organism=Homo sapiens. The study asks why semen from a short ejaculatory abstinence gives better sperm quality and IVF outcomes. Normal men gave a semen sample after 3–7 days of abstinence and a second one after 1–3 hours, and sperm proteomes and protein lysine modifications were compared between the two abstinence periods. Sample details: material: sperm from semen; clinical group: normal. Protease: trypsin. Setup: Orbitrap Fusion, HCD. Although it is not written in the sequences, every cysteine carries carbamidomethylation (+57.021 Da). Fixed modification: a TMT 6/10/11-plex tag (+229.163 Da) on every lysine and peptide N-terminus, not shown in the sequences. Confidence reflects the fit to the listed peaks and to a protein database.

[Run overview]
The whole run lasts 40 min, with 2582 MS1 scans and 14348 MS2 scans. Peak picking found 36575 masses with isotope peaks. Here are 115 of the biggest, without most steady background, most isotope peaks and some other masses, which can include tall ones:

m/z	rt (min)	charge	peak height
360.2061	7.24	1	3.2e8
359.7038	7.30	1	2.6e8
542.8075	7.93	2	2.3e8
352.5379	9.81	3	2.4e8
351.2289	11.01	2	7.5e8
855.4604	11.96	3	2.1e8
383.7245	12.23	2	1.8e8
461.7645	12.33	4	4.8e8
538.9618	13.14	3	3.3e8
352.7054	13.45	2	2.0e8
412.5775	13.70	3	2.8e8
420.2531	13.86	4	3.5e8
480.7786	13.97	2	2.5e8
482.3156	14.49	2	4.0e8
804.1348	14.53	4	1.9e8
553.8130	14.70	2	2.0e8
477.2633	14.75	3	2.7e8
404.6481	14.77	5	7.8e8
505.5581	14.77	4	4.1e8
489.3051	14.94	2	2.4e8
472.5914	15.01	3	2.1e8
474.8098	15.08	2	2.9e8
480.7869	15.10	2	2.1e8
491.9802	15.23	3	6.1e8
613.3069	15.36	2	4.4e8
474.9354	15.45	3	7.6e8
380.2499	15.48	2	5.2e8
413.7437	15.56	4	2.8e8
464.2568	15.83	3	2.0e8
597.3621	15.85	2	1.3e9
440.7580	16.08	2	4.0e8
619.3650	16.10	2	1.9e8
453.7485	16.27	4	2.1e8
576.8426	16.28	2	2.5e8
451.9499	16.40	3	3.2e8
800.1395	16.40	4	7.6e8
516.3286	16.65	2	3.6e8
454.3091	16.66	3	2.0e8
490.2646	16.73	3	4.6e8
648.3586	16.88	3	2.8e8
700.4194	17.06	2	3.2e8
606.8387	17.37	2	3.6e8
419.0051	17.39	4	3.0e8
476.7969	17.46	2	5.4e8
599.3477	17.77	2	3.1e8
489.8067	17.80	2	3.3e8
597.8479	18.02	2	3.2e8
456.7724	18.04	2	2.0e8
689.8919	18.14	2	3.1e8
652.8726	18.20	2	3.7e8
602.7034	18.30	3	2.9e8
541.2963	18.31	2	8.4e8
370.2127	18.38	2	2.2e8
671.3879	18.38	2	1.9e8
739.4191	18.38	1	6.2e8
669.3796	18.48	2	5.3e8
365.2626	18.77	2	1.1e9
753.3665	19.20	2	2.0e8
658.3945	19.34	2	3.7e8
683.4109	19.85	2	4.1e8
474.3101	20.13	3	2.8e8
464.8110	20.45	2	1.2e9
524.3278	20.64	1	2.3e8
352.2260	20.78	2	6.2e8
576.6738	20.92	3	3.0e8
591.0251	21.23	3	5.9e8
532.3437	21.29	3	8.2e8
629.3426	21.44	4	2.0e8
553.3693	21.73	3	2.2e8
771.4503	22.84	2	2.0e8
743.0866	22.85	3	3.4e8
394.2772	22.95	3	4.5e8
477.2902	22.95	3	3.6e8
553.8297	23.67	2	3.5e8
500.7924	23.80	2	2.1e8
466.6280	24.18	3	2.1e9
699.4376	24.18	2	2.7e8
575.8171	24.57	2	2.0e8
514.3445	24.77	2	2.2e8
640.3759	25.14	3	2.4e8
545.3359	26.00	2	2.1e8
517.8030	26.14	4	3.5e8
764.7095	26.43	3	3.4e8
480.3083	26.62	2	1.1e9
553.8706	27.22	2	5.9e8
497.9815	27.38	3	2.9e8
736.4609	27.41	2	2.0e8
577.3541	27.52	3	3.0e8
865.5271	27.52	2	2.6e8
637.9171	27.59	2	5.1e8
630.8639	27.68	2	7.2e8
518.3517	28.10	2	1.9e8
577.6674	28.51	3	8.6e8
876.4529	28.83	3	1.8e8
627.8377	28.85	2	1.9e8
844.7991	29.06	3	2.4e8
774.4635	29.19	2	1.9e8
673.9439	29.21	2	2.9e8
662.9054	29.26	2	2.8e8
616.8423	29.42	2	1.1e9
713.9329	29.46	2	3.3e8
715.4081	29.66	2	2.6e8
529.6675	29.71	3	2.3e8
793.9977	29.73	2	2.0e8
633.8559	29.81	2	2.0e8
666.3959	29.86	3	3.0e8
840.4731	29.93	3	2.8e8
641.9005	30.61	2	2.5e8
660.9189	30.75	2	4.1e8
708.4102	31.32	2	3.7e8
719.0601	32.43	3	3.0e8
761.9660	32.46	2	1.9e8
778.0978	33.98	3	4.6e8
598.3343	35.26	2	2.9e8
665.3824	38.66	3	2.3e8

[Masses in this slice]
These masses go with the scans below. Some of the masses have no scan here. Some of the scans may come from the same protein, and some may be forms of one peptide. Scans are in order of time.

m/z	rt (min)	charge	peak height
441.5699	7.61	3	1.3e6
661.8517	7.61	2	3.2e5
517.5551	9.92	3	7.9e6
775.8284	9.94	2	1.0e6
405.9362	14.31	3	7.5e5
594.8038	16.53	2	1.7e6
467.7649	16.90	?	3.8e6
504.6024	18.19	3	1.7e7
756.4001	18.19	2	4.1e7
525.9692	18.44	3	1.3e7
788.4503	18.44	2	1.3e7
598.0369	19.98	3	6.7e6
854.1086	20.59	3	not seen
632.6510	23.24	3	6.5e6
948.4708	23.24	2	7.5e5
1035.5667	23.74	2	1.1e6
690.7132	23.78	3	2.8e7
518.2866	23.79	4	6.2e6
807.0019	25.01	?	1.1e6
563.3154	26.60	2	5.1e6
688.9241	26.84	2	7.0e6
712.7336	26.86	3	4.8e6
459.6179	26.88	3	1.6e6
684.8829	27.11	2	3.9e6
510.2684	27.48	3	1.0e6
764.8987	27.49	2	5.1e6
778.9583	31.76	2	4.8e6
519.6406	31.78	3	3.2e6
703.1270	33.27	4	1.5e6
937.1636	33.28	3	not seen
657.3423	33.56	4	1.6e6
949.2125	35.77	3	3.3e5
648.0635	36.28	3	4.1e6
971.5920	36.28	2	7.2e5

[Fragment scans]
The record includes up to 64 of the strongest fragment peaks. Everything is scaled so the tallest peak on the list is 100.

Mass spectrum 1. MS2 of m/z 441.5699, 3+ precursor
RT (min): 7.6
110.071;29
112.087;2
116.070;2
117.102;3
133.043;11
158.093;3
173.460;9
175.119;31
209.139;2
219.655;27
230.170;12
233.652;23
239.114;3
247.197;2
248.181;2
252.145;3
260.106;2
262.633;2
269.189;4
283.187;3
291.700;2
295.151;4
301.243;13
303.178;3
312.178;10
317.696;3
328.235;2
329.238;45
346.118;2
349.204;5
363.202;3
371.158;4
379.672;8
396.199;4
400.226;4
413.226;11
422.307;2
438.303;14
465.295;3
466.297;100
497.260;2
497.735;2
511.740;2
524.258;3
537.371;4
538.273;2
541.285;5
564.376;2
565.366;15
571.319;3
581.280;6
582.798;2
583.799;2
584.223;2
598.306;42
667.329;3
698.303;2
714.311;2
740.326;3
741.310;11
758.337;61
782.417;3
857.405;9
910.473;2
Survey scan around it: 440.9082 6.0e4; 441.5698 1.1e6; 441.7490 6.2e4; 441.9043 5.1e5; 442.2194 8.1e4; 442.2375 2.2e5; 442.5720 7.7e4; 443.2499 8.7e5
Fragment matches: y1 at 175.119; y2 at 312.178; y3 at 413.226; y4 at 541.285; y5 at 598.306; y6 at 758.337; y6^2+ at 379.672; y7 at 857.405; y8^2+ at 497.735; b1 at 329.238; b2 at 466.297; b2^2+ at 233.652; b3 at 565.366; b3^2+ at 283.187; b4^2+ at 363.202; b5 at 782.417; b6 at 910.473; y1-NH3 at 158.093; y2-NH3 at 295.151; y3-NH3 at 396.199; y4-NH3 at 524.258; y4-NH3^2+ at 262.633; y5-NH3 at 581.280; y6-H2O at 740.326; y6-NH3 at 741.310; y6-NH3^2+ at 371.158; b7-H2O^2+ at 497.260; a1 at 301.243; a2 at 438.303; a3 at 537.371; internal TH at 239.114; internal VC at 260.106; internal CGQ at 346.118; Imm-H at 110.071; Imm-R-NH3 at 112.087; Imm-C(cam) at 133.043; whole tag at 230.170
Sequence: VHVCGQTHR - very strong

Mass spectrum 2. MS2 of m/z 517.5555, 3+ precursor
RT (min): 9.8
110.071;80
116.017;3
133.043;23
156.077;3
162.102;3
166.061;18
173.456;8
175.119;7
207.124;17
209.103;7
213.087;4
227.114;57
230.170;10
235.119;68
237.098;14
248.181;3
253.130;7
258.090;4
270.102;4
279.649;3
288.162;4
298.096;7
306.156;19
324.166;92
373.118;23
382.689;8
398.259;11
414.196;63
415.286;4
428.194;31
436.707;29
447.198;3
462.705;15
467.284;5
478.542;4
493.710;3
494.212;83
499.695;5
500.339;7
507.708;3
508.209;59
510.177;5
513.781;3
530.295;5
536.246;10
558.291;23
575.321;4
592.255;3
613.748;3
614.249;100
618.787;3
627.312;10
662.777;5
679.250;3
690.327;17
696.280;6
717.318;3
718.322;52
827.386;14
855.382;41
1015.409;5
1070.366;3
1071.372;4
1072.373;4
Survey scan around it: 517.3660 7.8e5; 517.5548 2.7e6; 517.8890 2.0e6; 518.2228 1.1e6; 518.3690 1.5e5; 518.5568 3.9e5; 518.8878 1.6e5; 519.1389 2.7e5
Fragment matches: y2 at 227.114; y3 at 324.166; y5 at 536.246; y6 at 696.280; b2 at 398.259; b3 at 558.291; b4 at 718.322; b5 at 855.382; b5^2+ at 428.194; b6 at 1015.409; b6^2+ at 508.209; b8^2+ at 614.249; b9^2+ at 662.777; y2-H2O at 209.103; y3-H2O at 306.156; a3 at 530.295; a4 at 690.327; a5 at 827.386; internal PH-CO at 207.124; internal PD at 213.087; internal PH at 235.119; internal CP at 258.090; internal CH-CO at 270.102; internal CH at 298.096; internal CPD at 373.118; internal PDPH at 447.198; internal HCPD at 510.177; Imm-H at 110.071; Imm-C(cam) at 133.043; whole tag at 230.170
Sequence: PACCHCPDPHA - very strong

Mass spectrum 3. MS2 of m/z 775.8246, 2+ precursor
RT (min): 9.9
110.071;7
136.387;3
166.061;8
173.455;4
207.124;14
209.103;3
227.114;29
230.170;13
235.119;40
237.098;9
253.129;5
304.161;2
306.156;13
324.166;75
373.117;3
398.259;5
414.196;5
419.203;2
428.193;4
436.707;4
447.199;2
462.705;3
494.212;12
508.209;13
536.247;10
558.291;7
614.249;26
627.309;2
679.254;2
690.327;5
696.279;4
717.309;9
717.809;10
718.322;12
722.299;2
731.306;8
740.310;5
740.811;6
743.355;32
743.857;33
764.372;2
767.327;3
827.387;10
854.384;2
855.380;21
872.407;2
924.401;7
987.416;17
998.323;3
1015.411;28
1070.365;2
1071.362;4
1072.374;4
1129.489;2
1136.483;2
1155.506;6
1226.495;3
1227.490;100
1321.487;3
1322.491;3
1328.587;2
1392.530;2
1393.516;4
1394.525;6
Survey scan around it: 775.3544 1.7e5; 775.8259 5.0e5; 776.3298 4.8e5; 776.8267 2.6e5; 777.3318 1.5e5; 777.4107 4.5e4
Same neutral mass as scan 2, in a different charge state and at about the same time. The peaks in common include scan 2's b5^2+, b6, b6^2+, b8^2+, y2, y3, y5 and y6.
Fragment matches: y2 at 227.114; y3 at 324.166; y5 at 536.247; y6 at 696.279; b2 at 398.259; b3 at 558.291; b4 at 718.322; b5 at 855.380; b5^2+ at 428.193; b6 at 1015.411; b6^2+ at 508.209; b8 at 1227.490; b8^2+ at 614.249; b10^2+ at 731.306; y2-H2O at 209.103; y3-H2O at 306.156; b10-H2O^2+ at 722.299; a4 at 690.327; a5 at 827.387; a6 at 987.416; internal PH-CO at 207.124; internal PH at 235.119; internal CPD at 373.117; internal PDPH at 447.199; Imm-H at 110.071; whole tag at 230.170
Sequence: PACCHCPDPHA - strong

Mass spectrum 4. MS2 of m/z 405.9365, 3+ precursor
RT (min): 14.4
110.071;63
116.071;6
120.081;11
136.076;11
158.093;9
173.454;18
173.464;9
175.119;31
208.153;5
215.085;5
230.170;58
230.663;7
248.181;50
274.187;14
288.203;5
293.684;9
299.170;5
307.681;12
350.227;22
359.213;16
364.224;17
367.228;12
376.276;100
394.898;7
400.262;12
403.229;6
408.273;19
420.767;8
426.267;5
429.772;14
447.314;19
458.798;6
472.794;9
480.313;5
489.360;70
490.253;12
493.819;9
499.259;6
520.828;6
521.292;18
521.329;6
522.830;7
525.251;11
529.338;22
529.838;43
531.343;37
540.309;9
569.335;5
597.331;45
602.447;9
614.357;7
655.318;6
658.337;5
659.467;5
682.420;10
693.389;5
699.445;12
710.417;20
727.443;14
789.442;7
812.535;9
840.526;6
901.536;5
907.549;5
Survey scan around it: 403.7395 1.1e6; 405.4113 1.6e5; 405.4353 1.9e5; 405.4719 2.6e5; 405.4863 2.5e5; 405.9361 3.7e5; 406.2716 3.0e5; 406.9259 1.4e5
Fragment matches: y1 at 376.276; y2 at 489.360; y3 at 602.447; y4 at 659.467; b4 at 614.357; b4^2+ at 307.681; b5 at 727.443; b5^2+ at 364.224; b6 at 840.526; b6^2+ at 420.767; b2-NH3 at 426.267; b3-NH3 at 540.309; b4-NH3 at 597.331; b4-NH3^2+ at 299.170; b5-NH3 at 710.417; a3 at 529.338; a5 at 699.445; a6 at 812.535; precursor-NH3^3+ at 400.262; whole tag at 230.170
Sequence: RGNGLIK - very strong

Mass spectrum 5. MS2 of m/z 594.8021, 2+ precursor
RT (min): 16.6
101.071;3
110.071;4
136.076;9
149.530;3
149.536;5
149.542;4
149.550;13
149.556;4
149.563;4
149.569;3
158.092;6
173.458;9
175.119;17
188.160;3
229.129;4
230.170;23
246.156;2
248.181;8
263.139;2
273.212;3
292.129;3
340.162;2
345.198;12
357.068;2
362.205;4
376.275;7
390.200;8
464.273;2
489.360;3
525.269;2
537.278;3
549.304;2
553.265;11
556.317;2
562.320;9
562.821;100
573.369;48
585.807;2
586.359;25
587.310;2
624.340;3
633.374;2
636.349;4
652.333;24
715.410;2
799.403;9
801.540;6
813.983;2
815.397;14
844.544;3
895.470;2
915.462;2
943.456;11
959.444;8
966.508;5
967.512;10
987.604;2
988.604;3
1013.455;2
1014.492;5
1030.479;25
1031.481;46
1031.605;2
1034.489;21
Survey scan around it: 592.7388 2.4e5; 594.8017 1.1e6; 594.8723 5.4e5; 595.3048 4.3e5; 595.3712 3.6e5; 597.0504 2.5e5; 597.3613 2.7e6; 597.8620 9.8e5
Fragment matches: y1 at 175.119; y2 at 246.156; y4 at 537.278; y5 at 636.349; y6 at 799.403; b1 at 390.200; b2 at 553.265; b3 at 652.333; b4 at 815.397; b5 at 943.456; b6 at 1014.492; y1-NH3 at 158.092; y2-NH3 at 229.129; a1 at 362.205; a2 at 525.269; a3 at 624.340; a5 at 915.462; Imm-Q at 101.071; Imm-Y at 136.076; whole tag at 230.170
Sequence: CYVYQAR - strong

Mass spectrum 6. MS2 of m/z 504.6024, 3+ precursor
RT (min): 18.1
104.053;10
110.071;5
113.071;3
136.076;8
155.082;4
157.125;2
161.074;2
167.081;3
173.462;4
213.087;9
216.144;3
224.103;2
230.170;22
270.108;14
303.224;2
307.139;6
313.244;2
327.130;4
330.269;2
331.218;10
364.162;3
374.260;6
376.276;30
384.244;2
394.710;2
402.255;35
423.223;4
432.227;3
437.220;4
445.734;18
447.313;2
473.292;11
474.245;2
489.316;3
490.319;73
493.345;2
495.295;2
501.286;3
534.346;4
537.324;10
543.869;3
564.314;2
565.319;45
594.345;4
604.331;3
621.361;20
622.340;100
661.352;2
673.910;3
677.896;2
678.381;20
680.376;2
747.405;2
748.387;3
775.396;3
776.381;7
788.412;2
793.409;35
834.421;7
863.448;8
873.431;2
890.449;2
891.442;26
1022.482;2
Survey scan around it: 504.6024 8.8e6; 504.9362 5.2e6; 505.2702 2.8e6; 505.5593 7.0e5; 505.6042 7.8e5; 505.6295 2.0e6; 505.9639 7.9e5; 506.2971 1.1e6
Fragment matches: y1 at 376.276; y2 at 490.319; y3 at 621.361; y4 at 678.381; y5 at 793.409; y6^2+ at 445.734; y7^2+ at 474.245; b1 at 331.218; b2 at 402.255; b3 at 565.319; b4 at 622.340; b6 at 834.421; b7 at 891.442; b8 at 1022.482; y2-NH3 at 473.292; y4-NH3 at 661.352; y5-NH3 at 776.381; y6-NH3^2+ at 437.220; b2-H2O at 384.244; b4-H2O at 604.331; b7-H2O at 873.431; a1 at 303.224; a2 at 374.260; a3 at 537.324; a4 at 594.345; a7 at 863.448; internal GP at 155.082; internal PN[Deamidated] at 213.087; internal GPN[Deamidated] at 270.108; internal GPN[Deamidated]G at 327.130; Imm-M at 104.053; Imm-Y at 136.076; whole tag at 230.170
Sequence: TAYGPN[Deamidated]GMNK - very strong

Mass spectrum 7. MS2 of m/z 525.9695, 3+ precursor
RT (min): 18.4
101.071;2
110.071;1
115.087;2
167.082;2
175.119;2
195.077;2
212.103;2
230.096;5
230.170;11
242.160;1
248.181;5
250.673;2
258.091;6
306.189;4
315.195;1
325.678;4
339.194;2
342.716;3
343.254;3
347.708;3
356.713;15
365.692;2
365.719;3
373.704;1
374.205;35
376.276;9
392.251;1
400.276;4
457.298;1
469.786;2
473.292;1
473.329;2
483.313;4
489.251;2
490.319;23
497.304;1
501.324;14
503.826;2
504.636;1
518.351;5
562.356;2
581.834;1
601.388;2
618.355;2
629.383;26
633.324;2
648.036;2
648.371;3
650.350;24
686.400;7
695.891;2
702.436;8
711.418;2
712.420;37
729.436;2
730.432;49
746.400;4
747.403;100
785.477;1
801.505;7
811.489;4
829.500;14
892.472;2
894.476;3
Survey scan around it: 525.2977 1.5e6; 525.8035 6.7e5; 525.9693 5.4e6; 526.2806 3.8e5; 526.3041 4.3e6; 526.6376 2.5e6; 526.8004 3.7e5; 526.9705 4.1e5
Fragment matches: y1 at 376.276; y2 at 490.319; y3 at 650.350; y3^2+ at 325.678; y4 at 747.403; y4^2+ at 374.205; b1 at 343.254; b2 at 400.276; b3 at 501.324; b4 at 629.383; b5 at 730.432; b6 at 829.500; y2-NH3 at 473.292; y3-NH3 at 633.324; y4-NH3^2+ at 365.692; b3-H2O at 483.313; b5-H2O at 712.420; b6-H2O at 811.489; a3 at 473.329; a4 at 601.388; a5 at 702.436; a6 at 801.505; internal PC-CO at 230.096; internal PC at 258.091; Imm-Q at 101.071; whole tag at 230.170
Sequence: LGTQTVPCNK - very strong

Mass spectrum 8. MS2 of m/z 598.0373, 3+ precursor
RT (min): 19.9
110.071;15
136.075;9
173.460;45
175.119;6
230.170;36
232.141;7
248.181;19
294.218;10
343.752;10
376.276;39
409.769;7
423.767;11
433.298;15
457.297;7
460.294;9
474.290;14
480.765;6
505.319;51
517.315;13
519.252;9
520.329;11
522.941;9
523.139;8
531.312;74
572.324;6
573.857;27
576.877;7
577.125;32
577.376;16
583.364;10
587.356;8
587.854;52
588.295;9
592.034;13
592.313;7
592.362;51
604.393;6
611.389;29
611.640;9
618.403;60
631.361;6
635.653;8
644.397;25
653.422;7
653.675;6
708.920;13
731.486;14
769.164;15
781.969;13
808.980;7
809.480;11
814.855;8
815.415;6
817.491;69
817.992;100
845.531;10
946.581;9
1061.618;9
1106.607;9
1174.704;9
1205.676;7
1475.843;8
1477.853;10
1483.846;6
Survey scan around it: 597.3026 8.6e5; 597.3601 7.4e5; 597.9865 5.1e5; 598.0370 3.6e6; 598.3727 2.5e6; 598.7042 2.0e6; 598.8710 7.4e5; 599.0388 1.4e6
Fragment matches: y1 at 376.276; y2 at 505.319; y3 at 618.403; y4 at 731.486; y5 at 845.531; y6 at 946.581; y7 at 1106.607; y8 at 1205.676; b1^2+ at 294.218; b2^2+ at 343.752; b3^2+ at 423.767; b4^2+ at 474.290; b5 at 1061.618; b5^2+ at 531.312; b6 at 1174.704; b6^2+ at 587.854; b7^2+ at 644.397; b8^2+ at 708.920; precursor-H2O^3+ at 592.034; precursor-NH3^3+ at 592.362; whole tag at 230.170
Sequence: KVCTNIIEK - very strong

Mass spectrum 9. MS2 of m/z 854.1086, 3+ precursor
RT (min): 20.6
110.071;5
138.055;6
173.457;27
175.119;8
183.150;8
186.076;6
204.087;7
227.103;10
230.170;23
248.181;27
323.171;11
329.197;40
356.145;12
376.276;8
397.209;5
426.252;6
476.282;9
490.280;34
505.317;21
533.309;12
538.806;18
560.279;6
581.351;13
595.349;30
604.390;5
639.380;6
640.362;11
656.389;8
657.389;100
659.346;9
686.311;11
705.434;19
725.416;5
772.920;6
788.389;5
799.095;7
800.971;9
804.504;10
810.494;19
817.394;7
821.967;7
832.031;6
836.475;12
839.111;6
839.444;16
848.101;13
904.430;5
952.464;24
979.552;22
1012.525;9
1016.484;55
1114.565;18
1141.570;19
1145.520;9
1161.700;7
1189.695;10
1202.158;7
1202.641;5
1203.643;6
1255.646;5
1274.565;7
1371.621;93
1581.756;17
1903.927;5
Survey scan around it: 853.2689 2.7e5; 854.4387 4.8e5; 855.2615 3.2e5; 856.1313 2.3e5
Fragment matches: y1 at 175.119; y5 at 560.279; y6 at 659.346; y7 at 788.389; y9 at 1016.484; y10 at 1145.520; y11 at 1274.565; y12 at 1371.621; y12^2+ at 686.311; y14 at 1581.756; y17 at 1903.927; y17^2+ at 952.464; b4 at 657.389; b4^2+ at 329.197; b6^2+ at 426.252; b7 at 979.552; b7^2+ at 490.280; b8^2+ at 538.806; b9 at 1189.695; b9^2+ at 595.349; b12^2+ at 772.920; b4-H2O at 639.380; b4-NH3 at 640.362; a9 at 1161.700; precursor-H2O^3+ at 848.101; internal PE at 227.103; internal PPQ at 323.171; internal PEE at 356.145; internal PPQPL at 533.309; whole tag at 230.170
Sequence: RVGDPPQPLPEEPMEVQGAER - very strong

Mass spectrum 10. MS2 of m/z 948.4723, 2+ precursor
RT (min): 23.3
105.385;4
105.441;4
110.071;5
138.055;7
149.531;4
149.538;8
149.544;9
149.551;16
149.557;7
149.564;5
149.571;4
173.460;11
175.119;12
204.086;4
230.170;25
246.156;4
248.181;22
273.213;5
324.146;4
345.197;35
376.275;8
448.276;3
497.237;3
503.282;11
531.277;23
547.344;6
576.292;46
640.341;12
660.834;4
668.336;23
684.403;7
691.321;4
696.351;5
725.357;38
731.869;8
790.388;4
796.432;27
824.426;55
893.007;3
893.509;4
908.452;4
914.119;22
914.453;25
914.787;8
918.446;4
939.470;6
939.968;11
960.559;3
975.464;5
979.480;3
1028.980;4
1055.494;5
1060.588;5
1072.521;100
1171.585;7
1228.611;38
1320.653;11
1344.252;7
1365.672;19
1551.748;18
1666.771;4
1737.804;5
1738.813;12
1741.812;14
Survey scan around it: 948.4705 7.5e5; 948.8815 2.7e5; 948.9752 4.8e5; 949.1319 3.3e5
Fragment matches: y1 at 175.119; y6 at 576.292; y7 at 691.321; y8 at 790.388; y9 at 918.446; y10 at 975.464; y11 at 1072.521; y12 at 1171.585; y13 at 1228.611; y14 at 1365.672; y15 at 1551.748; b1 at 345.197; b2 at 531.277; b3 at 668.336; b4 at 725.357; b5 at 824.426; b10 at 1320.653; b10^2+ at 660.834; b11^2+ at 696.351; b12^2+ at 731.869; y11-NH3 at 1055.494; a2 at 503.282; a3 at 640.341; a5 at 796.432; precursor-H2O^2+ at 939.470; precursor-NH3^2+ at 939.968; internal WH at 324.146; internal PGQVD at 497.237; Imm-H at 110.071; whole tag at 230.170
Sequence: DWHGVPGQVDAAMAGR - very strong

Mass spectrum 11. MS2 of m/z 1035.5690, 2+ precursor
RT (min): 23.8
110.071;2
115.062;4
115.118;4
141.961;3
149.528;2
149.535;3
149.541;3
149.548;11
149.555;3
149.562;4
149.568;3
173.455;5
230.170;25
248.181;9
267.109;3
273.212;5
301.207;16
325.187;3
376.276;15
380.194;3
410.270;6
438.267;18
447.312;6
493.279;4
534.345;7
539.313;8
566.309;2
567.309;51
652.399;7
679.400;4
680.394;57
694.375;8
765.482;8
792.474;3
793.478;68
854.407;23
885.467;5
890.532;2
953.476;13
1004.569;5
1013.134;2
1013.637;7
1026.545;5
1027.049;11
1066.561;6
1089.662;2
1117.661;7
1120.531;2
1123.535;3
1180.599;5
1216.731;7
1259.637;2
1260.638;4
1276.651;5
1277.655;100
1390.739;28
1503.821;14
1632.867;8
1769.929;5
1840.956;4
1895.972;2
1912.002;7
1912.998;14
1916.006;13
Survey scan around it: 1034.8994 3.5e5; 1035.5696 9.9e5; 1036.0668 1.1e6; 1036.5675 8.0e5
Fragment matches: y1 at 376.276; y2 at 447.312; y3 at 534.345; y4 at 694.375; y5 at 854.407; y6 at 953.476; y7 at 1066.561; y8 at 1180.599; y9 at 1277.655; y10 at 1390.739; y11 at 1503.821; y12 at 1632.867; y13 at 1769.929; y13^2+ at 885.467; b1 at 301.207; b2 at 438.267; b3 at 567.309; b4 at 680.394; b5 at 793.478; b6 at 890.532; b7 at 1004.569; b8 at 1117.661; b9 at 1216.731; y9-H2O at 1259.637; y9-NH3 at 1260.638; a1 at 273.212; a2 at 410.270; a3 at 539.313; a4 at 652.399; a5 at 765.482; a8 at 1089.662; precursor-NH3^2+ at 1027.049; internal HE at 267.109; internal LPN at 325.187; internal HEI at 380.194; internal HEIL at 493.279; Imm-H at 110.071; whole tag at 230.170
Sequence: AHEILPNLVCCSAK - very strong

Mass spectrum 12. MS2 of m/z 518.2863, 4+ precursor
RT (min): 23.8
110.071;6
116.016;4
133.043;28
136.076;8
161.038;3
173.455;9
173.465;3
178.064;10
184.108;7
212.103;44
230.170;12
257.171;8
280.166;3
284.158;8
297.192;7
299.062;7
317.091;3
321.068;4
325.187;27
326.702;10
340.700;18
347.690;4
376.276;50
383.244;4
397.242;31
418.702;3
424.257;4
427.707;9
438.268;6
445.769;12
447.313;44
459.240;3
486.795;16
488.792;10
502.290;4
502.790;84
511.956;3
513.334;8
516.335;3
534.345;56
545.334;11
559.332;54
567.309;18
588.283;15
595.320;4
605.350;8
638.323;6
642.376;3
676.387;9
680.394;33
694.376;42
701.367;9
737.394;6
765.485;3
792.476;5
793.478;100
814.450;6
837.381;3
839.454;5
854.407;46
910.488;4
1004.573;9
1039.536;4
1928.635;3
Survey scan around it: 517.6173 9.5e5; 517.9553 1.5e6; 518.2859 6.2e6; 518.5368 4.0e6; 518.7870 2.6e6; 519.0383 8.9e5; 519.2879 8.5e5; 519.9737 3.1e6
The same neutral mass as scan 11, at another charge and at about the same time. Recurring here: scan 11's b4, b5, b7, y1, y2, y3, y4 and y5.
Fragment matches: y1 at 376.276; y2 at 447.313; y3 at 534.345; y4 at 694.376; y4^2+ at 347.690; y5 at 854.407; y5^2+ at 427.707; b2 at 438.268; b3 at 567.309; b3^2+ at 284.158; b4 at 680.394; b4^2+ at 340.700; b5 at 793.478; b5^2+ at 397.242; b6^2+ at 445.769; b7 at 1004.573; b7^2+ at 502.790; b8^2+ at 559.332; y3-H2O at 516.335; y5-NH3 at 837.381; y5-H2O^2+ at 418.702; a5 at 765.485; internal PN-CO at 184.108; internal PN at 212.103; internal CC at 321.068; internal LPN at 325.187; internal PNLV at 424.257; Imm-H at 110.071; Imm-C(cam) at 133.043; whole tag at 230.170
Sequence: AHEILPNLVCCSAK - very strong

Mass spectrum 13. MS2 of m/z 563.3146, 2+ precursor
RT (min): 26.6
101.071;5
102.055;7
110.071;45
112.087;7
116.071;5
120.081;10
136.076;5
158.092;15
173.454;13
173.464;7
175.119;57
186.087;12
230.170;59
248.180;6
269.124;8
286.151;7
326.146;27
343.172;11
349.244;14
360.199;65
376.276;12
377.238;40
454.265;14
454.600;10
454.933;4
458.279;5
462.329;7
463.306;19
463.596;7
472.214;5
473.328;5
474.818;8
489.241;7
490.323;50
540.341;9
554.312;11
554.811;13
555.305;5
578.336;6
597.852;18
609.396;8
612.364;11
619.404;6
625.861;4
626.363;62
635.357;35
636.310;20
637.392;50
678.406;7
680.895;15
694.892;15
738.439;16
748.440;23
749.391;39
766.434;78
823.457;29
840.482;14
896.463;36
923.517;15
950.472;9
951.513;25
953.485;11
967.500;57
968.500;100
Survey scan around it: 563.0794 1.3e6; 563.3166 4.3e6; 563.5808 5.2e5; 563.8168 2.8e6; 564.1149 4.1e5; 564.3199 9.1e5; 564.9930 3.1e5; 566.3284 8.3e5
Fragment matches: y1 at 175.119; y3 at 360.199; y4 at 489.241; y5 at 636.310; y6 at 749.391; b1 at 377.238; b2 at 490.323; b3 at 637.392; b4 at 766.434; b5 at 823.457; b6 at 951.513; y1-NH3 at 158.092; y2-NH3 at 286.151; y3-NH3 at 343.172; y4-NH3 at 472.214; a1 at 349.244; a2 at 462.329; a3 at 609.396; a4 at 738.439; a6 at 923.517; precursor-H2O^2+ at 554.312; internal GQ at 186.087; Imm-Q at 101.071; Imm-E at 102.055; Imm-R-NH3 at 112.087; Imm-F at 120.081; whole tag at 230.170; precursor-H2O^2+ isotope at 554.811
Sequence: FLFEGQR - very strong

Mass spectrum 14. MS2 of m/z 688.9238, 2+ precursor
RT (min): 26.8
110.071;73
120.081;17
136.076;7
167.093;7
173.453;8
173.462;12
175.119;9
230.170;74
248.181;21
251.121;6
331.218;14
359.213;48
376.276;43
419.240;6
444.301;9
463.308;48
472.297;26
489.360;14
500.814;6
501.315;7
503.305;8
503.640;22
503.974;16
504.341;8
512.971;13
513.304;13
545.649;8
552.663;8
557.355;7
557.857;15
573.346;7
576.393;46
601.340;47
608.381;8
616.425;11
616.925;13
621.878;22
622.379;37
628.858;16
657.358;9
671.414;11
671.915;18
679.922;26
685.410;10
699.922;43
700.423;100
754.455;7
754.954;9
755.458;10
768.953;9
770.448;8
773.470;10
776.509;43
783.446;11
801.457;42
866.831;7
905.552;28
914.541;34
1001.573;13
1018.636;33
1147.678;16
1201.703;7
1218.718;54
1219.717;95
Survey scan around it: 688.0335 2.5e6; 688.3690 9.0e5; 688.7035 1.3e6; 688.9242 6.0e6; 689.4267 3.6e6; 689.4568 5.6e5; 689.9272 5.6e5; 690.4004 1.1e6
Fragment matches: y1 at 376.276; y2 at 463.308; y3 at 576.393; y5 at 776.509; y6 at 905.552; y7 at 1018.636; b1 at 359.213; b2 at 472.297; b3 at 601.340; b5 at 801.457; b6 at 914.541; b7 at 1001.573; y7-H2O^2+ at 500.814; b5-H2O at 783.446; a1 at 331.218; a2 at 444.301; a3 at 573.346; precursor-H2O^2+ at 679.922; whole tag at 230.170; y7-H2O^2+ isotope at 501.315
Sequence: ELESIISK - very strong

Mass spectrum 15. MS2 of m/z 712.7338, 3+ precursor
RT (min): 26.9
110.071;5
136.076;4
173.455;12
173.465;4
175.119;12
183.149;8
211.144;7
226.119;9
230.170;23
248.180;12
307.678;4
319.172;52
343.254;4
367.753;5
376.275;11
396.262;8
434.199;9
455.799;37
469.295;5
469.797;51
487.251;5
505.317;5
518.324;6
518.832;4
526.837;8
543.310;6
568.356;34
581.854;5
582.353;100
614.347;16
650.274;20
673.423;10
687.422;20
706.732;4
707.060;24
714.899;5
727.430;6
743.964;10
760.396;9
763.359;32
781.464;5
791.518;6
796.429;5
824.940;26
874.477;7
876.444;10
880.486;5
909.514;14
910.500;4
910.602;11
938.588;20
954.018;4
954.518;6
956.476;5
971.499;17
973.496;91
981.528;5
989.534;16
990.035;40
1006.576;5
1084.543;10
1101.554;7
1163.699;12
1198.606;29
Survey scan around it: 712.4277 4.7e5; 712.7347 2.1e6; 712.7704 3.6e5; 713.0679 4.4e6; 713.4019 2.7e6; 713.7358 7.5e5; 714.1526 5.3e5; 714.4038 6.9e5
Fragment matches: y1 at 175.119; y3 at 319.172; y4 at 434.199; y6 at 650.274; y7 at 763.359; y8 at 876.444; y9 at 973.496; y9^2+ at 487.251; y10 at 1101.554; y11 at 1198.606; y14^2+ at 880.486; b2^2+ at 367.753; b3 at 791.518; b3^2+ at 396.262; b4 at 938.588; b4^2+ at 469.797; b5^2+ at 518.324; b6 at 1163.699; b6^2+ at 582.353; b8^2+ at 687.422; b9^2+ at 743.964; b12^2+ at 909.514; y9-NH3 at 956.476; precursor-H2O^3+ at 706.732; precursor-NH3^3+ at 707.060; internal PI-CO at 183.149; internal PI at 211.144; internal PQ at 226.119; whole tag at 230.170
Sequence: FKGFPQPILSEDGSR - very strong

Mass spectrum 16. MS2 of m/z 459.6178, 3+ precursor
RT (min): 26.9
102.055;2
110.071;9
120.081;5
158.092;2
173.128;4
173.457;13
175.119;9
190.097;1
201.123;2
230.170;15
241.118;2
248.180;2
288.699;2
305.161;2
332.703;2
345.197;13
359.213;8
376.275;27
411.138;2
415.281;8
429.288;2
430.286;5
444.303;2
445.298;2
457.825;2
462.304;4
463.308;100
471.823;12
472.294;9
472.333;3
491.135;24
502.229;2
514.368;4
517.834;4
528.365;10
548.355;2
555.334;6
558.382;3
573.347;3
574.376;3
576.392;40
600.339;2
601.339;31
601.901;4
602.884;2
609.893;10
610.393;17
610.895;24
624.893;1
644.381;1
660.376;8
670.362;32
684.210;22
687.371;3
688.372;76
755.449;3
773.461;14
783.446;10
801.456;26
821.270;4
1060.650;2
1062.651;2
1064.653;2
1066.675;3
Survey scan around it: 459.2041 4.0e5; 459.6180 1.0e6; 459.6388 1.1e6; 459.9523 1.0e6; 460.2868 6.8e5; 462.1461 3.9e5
Same neutral mass as scan 14, in a different charge state and at about the same time. Shared peaks include that scan's b1, b2, b3, b5, y1, y2 and y3.
Fragment matches: y1 at 376.275; y2 at 463.308; y3 at 576.392; y3^2+ at 288.699; b1 at 359.213; b2 at 472.294; b3 at 601.339; b4 at 688.372; b5 at 801.456; y2-H2O at 445.298; y3-H2O at 558.382; b4-H2O at 670.362; b5-H2O at 783.446; a2 at 444.303; a3 at 573.347; a4 at 660.376; a5 at 773.461; internal SI-CO at 173.128; internal SI at 201.123; Imm-E at 102.055; whole tag at 230.170
Sequence: ELESIISK - very strong

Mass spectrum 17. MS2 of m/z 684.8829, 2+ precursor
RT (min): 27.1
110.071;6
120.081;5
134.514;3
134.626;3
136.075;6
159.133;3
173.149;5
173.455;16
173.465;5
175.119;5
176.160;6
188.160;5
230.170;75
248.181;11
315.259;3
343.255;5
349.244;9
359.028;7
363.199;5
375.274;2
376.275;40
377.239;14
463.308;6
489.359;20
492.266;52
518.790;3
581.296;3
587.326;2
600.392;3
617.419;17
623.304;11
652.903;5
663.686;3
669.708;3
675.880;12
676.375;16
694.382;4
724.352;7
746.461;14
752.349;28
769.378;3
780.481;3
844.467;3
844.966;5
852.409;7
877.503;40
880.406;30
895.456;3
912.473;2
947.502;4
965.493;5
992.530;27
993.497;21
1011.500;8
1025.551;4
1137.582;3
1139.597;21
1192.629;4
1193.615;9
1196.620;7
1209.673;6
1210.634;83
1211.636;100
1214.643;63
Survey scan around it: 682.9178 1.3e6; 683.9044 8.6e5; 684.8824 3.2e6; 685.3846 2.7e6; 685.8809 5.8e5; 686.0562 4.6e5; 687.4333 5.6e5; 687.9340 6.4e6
Fragment matches: y1 at 376.275; y2 at 489.359; y3 at 617.419; y4 at 746.461; y5 at 877.503; y6 at 992.530; b1 at 377.239; b2 at 492.266; b3 at 623.304; b4 at 752.349; b5 at 880.406; b6 at 993.497; y3-NH3 at 600.392; a1 at 349.244; a4 at 724.352; a5 at 852.409; a6 at 965.493; precursor-H2O^2+ at 675.880; precursor-NH3^2+ at 676.375; Imm-F at 120.081; whole tag at 230.170
Sequence: FDMEQLK - very strong

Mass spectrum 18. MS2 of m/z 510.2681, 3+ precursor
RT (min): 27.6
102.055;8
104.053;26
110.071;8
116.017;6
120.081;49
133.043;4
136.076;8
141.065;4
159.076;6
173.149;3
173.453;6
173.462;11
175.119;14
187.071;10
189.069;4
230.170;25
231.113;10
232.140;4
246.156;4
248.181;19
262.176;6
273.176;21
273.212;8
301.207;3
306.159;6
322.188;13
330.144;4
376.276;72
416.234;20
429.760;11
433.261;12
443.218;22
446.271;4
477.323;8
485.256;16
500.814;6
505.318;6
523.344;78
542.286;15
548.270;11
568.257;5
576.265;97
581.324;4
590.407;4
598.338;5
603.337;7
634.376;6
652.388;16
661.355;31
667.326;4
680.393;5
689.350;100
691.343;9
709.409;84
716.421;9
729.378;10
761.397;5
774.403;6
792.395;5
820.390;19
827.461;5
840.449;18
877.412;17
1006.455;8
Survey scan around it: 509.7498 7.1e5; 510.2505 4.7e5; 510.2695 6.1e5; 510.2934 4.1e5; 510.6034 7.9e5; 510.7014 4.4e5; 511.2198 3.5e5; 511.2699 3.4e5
Fragment matches: y1 at 376.276; y2 at 523.344; y2^2+ at 262.176; y3 at 652.388; y4 at 709.409; y5 at 840.449; b1 at 301.207; b2 at 416.234; b3 at 576.265; b4 at 689.350; b5 at 820.390; b6 at 877.412; b7 at 1006.455; y3-H2O at 634.376; a1 at 273.212; a3 at 548.270; a4 at 661.355; a5 at 792.395; internal GE-CO at 159.076; internal GE at 187.071; internal MG at 189.069; Imm-E at 102.055; Imm-M at 104.053; Imm-F at 120.081; Imm-C(cam) at 133.043; whole tag at 230.170
Sequence: ADCLMGEFK - very strong

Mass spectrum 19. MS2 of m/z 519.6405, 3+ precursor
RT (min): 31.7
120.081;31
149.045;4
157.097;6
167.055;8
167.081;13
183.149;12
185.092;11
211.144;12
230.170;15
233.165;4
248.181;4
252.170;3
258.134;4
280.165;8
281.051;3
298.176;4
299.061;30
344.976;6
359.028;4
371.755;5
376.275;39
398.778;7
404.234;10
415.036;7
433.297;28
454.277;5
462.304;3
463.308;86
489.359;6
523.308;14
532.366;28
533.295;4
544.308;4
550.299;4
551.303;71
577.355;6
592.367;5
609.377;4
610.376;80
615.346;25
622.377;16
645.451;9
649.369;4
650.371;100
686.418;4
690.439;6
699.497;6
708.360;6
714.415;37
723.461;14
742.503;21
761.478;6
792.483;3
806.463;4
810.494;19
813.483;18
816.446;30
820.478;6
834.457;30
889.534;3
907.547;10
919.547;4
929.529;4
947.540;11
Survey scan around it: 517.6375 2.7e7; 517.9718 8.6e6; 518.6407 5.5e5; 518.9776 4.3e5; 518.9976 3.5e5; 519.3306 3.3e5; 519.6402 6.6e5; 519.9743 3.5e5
Fragment matches: y1 at 376.275; y2 at 463.308; y3 at 610.376; y4 at 723.461; y5 at 810.494; y6 at 907.547; y6^2+ at 454.277; b2 at 404.234; b3 at 551.303; b4 at 650.371; b6 at 834.457; b7 at 947.540; y3-H2O at 592.367; y5-H2O at 792.483; y6-H2O at 889.534; b3-H2O at 533.295; b6-H2O at 816.446; b7-H2O at 929.529; a3 at 523.308; a4 at 622.377; a6 at 806.463; a7 at 919.547; internal PS-CO at 157.097; internal PS-H2O at 167.081; internal PS at 185.092; internal PSL-H2O at 280.165; internal PSL at 298.176; Imm-F at 120.081; whole tag at 230.170
Sequence: SSFVPSLFSK - very strong
Likely interfering peptide: YLAIAPPIIK, charge 3, m/z 519.68; its peaks: y2 at 489.359; b3 at 577.355; b4 at 690.439; y4 at 699.497; b5 at 761.478

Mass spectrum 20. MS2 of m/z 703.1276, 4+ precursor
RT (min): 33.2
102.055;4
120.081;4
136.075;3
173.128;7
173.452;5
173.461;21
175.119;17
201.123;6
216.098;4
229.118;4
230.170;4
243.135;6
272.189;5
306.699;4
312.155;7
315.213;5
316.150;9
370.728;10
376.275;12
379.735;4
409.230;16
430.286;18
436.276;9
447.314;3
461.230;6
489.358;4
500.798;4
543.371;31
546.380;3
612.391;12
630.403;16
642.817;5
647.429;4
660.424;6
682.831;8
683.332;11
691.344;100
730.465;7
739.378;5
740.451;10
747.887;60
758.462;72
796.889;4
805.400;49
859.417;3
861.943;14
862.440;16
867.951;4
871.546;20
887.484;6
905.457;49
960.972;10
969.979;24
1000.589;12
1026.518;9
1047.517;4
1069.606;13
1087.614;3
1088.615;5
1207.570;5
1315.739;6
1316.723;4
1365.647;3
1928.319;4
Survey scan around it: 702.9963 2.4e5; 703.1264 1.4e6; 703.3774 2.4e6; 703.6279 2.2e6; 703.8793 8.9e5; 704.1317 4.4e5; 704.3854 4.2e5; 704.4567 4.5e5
Fragment matches: y1 at 175.119; y3 at 409.230; y10^2+ at 642.817; y11^2+ at 691.344; y11^3+ at 461.230; y12^2+ at 747.887; y13^2+ at 805.400; y14^2+ at 861.943; y15^2+ at 905.457; y16^2+ at 969.979; y17^2+ at 1026.518; b2 at 430.286; b3 at 543.371; b4 at 630.403; b5 at 758.462; b6 at 871.546; b7 at 1000.589; b8 at 1087.614; b10 at 1315.739; y7-NH3 at 887.484; y8-NH3 at 1047.517; y11-NH3^2+ at 682.831; y12-NH3^2+ at 739.378; y13-NH3^2+ at 796.889; y16-H2O^2+ at 960.972; b4-H2O at 612.391; b5-H2O at 740.451; b8-H2O at 1069.606; a5 at 730.465; internal LS-CO at 173.128; internal LS at 201.123; internal SQ at 216.098; internal LD at 229.118; internal LE at 243.135; internal SLD at 316.150; Imm-E at 102.055; Imm-Y at 136.075; whole tag at 230.170; y11-NH3^2+ isotope at 683.332; y14^2+ isotope at 862.440
Sequence: SLLSQLESLDLPGYCPLREPHR - very strong

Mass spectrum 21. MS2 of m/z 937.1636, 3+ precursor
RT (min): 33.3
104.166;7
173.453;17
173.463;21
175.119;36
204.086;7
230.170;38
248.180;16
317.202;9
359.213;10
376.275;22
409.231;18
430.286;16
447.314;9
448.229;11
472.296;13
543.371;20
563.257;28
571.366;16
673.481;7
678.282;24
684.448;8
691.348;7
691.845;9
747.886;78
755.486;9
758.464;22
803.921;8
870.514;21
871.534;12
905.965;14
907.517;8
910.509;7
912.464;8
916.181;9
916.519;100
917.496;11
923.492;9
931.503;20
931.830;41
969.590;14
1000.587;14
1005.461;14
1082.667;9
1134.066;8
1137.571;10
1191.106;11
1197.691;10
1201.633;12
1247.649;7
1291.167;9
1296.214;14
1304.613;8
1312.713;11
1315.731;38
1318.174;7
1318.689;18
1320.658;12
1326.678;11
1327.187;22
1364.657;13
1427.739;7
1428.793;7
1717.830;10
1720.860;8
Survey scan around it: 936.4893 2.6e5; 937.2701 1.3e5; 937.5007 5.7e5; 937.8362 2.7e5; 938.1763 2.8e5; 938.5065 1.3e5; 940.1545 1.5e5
Same neutral mass as scan 20, at another charge and at about the same time. The peaks in common include scan 20's b3, b5, b7, b10, y1, y3, y11^2+ and y12^2+.
Fragment matches: y1 at 175.119; y3 at 409.231; y11^2+ at 691.348; y12^2+ at 747.886; y19^2+ at 1134.066; b1 at 317.202; b2 at 430.286; b3 at 543.371; b5 at 758.464; b7 at 1000.587; b10 at 1315.731; y11-NH3 at 1364.657; whole tag at 230.170; y11^2+ isotope at 691.845
Sequence: SLLSQLESLDLPGYCPLREPHR - strong

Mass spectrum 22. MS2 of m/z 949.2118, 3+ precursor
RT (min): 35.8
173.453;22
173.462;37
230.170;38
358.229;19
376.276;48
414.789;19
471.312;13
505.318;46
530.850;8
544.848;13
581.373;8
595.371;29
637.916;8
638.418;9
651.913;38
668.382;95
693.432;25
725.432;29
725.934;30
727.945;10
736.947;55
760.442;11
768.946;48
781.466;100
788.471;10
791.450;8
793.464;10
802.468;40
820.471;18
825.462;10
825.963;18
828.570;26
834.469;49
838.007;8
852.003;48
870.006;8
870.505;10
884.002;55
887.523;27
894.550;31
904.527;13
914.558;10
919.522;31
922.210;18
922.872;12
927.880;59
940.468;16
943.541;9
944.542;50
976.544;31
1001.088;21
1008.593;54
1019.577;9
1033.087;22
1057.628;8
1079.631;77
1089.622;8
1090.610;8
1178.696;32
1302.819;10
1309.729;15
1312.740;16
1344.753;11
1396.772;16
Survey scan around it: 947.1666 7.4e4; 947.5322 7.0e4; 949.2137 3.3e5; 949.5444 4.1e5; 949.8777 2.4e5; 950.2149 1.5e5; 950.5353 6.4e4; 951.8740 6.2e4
Fragment matches: y1 at 376.276; y2 at 505.318; y3 at 668.382; y4 at 781.466; y5 at 894.550; y6 at 1008.593; y7 at 1079.631; y8 at 1178.696; y9 at 1309.729; y10 at 1396.772; b1 at 358.229; b2 at 471.312; b3 at 828.570; b3^2+ at 414.789; b5^2+ at 544.848; b6^2+ at 595.371; b7 at 1302.819; b7^2+ at 651.913; b8^2+ at 725.432; b9^2+ at 768.946; b10^2+ at 834.469; b11^2+ at 884.002; b12^2+ at 919.522; b13^2+ at 976.544; b14^2+ at 1033.087; b15^2+ at 1089.622; b10-H2O^2+ at 825.462; precursor-CH4SO^3+ at 927.880; precursor-NH3^3+ at 943.541; whole tag at 230.170; b8^2+ isotope at 725.934; b10-H2O^2+ isotope at 825.963
Sequence: QIKPYTLM[Oxidation]SMVANLLYEK - very strong

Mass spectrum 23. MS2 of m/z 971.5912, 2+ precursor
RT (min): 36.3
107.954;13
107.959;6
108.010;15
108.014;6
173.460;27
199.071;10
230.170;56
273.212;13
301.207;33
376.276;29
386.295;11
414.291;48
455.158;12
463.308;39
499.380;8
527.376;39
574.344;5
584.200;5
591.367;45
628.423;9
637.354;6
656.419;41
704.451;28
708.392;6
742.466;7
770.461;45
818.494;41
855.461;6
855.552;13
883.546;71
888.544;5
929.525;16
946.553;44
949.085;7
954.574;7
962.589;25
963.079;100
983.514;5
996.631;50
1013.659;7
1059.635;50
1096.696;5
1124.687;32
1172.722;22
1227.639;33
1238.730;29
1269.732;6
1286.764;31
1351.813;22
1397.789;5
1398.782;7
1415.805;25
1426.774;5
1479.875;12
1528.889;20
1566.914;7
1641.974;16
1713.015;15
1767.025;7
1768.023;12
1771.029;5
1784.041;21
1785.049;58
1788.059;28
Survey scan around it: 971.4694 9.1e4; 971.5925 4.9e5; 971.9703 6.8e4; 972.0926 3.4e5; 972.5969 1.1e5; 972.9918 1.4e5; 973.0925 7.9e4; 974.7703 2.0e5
Fragment matches: y1 at 376.276; y2 at 463.308; y3 at 591.367; y4 at 704.451; y5 at 818.494; y6 at 946.553; y7 at 1059.635; y8 at 1172.722; y9 at 1286.764; y10 at 1415.805; y11 at 1528.889; y12 at 1641.974; b1 at 301.207; b2 at 414.291; b3 at 527.376; b4 at 656.419; b5 at 770.461; b6 at 883.546; b7 at 996.631; b8 at 1124.687; b9 at 1238.730; b10 at 1351.813; b11 at 1479.875; b12 at 1566.914; y3-NH3 at 574.344; y6-NH3 at 929.525; y9-NH3 at 1269.732; y10-H2O at 1397.789; y10-NH3 at 1398.782; a1 at 273.212; a2 at 386.295; a3 at 499.380; a4 at 628.423; a5 at 742.466; a6 at 855.552; a8 at 1096.696; precursor-H2O^2+ at 962.589; precursor-NH3^2+ at 963.079; whole tag at 230.170
Sequence: ALLENLLQNIQSK - very strong

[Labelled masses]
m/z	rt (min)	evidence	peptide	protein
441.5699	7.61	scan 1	VHVCGQTHR	MYOF
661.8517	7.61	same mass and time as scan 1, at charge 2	VHVCGQTHR	MYOF
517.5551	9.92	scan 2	PACCHCPDPHA	ARSA
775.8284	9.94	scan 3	PACCHCPDPHA	ARSA
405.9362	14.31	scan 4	RGNGLIK	RPS16
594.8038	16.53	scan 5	CYVYQAR	MYOF
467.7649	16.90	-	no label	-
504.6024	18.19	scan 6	TAYGPN[Deamidated]GMNK	CCT8
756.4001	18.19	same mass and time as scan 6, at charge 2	TAYGPN[Deamidated]GMNK	CCT8
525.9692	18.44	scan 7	LGTQTVPCNK	CD38
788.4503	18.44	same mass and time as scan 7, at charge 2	LGTQTVPCNK	CD38
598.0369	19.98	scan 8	KVCTNIIEK	MYOF
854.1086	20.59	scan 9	RVGDPPQPLPEEPMEVQGAER	BAG6
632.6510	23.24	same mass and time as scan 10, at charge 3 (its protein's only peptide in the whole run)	DWHGVPGQVDAAMAGR	VTN (rests on one peptide)
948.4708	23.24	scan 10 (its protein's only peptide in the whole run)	DWHGVPGQVDAAMAGR	VTN (rests on one peptide)
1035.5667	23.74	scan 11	AHEILPNLVCCSAK	CCT8
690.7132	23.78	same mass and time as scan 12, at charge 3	AHEILPNLVCCSAK	CCT8
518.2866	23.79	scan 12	AHEILPNLVCCSAK	CCT8
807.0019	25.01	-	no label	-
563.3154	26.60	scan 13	FLFEGQR	SUMO1 (or a close relative)
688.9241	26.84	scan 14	ELESIISK	CD38
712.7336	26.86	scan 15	FKGFPQPILSEDGSR	MYOF
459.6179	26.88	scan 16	ELESIISK	CD38
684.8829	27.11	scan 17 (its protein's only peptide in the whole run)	FDMEQLK	PLA2G7 (rests on one peptide)
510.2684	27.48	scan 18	ADCLMGEFK	MYOF
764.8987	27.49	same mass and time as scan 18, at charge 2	ADCLMGEFK	MYOF
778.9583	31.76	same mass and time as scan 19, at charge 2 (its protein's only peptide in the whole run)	SSFVPSLFSK	CASP7 (rests on one peptide)
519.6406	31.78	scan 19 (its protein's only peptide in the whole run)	SSFVPSLFSK	CASP7 (rests on one peptide)
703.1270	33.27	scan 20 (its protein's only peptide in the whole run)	SLLSQLESLDLPGYCPLREPHR	CCDC116 (rests on one peptide)
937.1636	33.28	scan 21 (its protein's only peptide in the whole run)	SLLSQLESLDLPGYCPLREPHR	CCDC116 (rests on one peptide)
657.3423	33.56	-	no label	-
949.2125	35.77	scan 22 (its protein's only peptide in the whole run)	QIKPYTLM[Oxidation]SMVANLLYEK	PSMB3 (rests on one peptide)
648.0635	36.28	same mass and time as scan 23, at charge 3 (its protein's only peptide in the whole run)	ALLENLLQNIQSK	INPP4B (rests on one peptide)
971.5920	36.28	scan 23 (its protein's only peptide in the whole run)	ALLENLLQNIQSK	INPP4B (rests on one peptide)

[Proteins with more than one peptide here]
- Scans 1, 5, 8, 15 and 18: 5 peptides of Myoferlin (MYOF, Q9NZM1). These scans cover residues 222-230, 273-281, 407-415, 1143-1149 and 1683-1697 of its 2061 residues.
- Scans 6, 11 and 12: 2 peptides of T-complex protein 1 subunit theta (CCT8, P50990). These scans cover residues 45-54 and 139-152 of its 548 residues.
- Scans 7, 14 and 16: 2 peptides of ADP-ribosyl cyclase/cyclic ADP-ribose hydrolase 1 (CD38, P28907). These scans cover residues 112-121 and 261-268 of its 300 residues.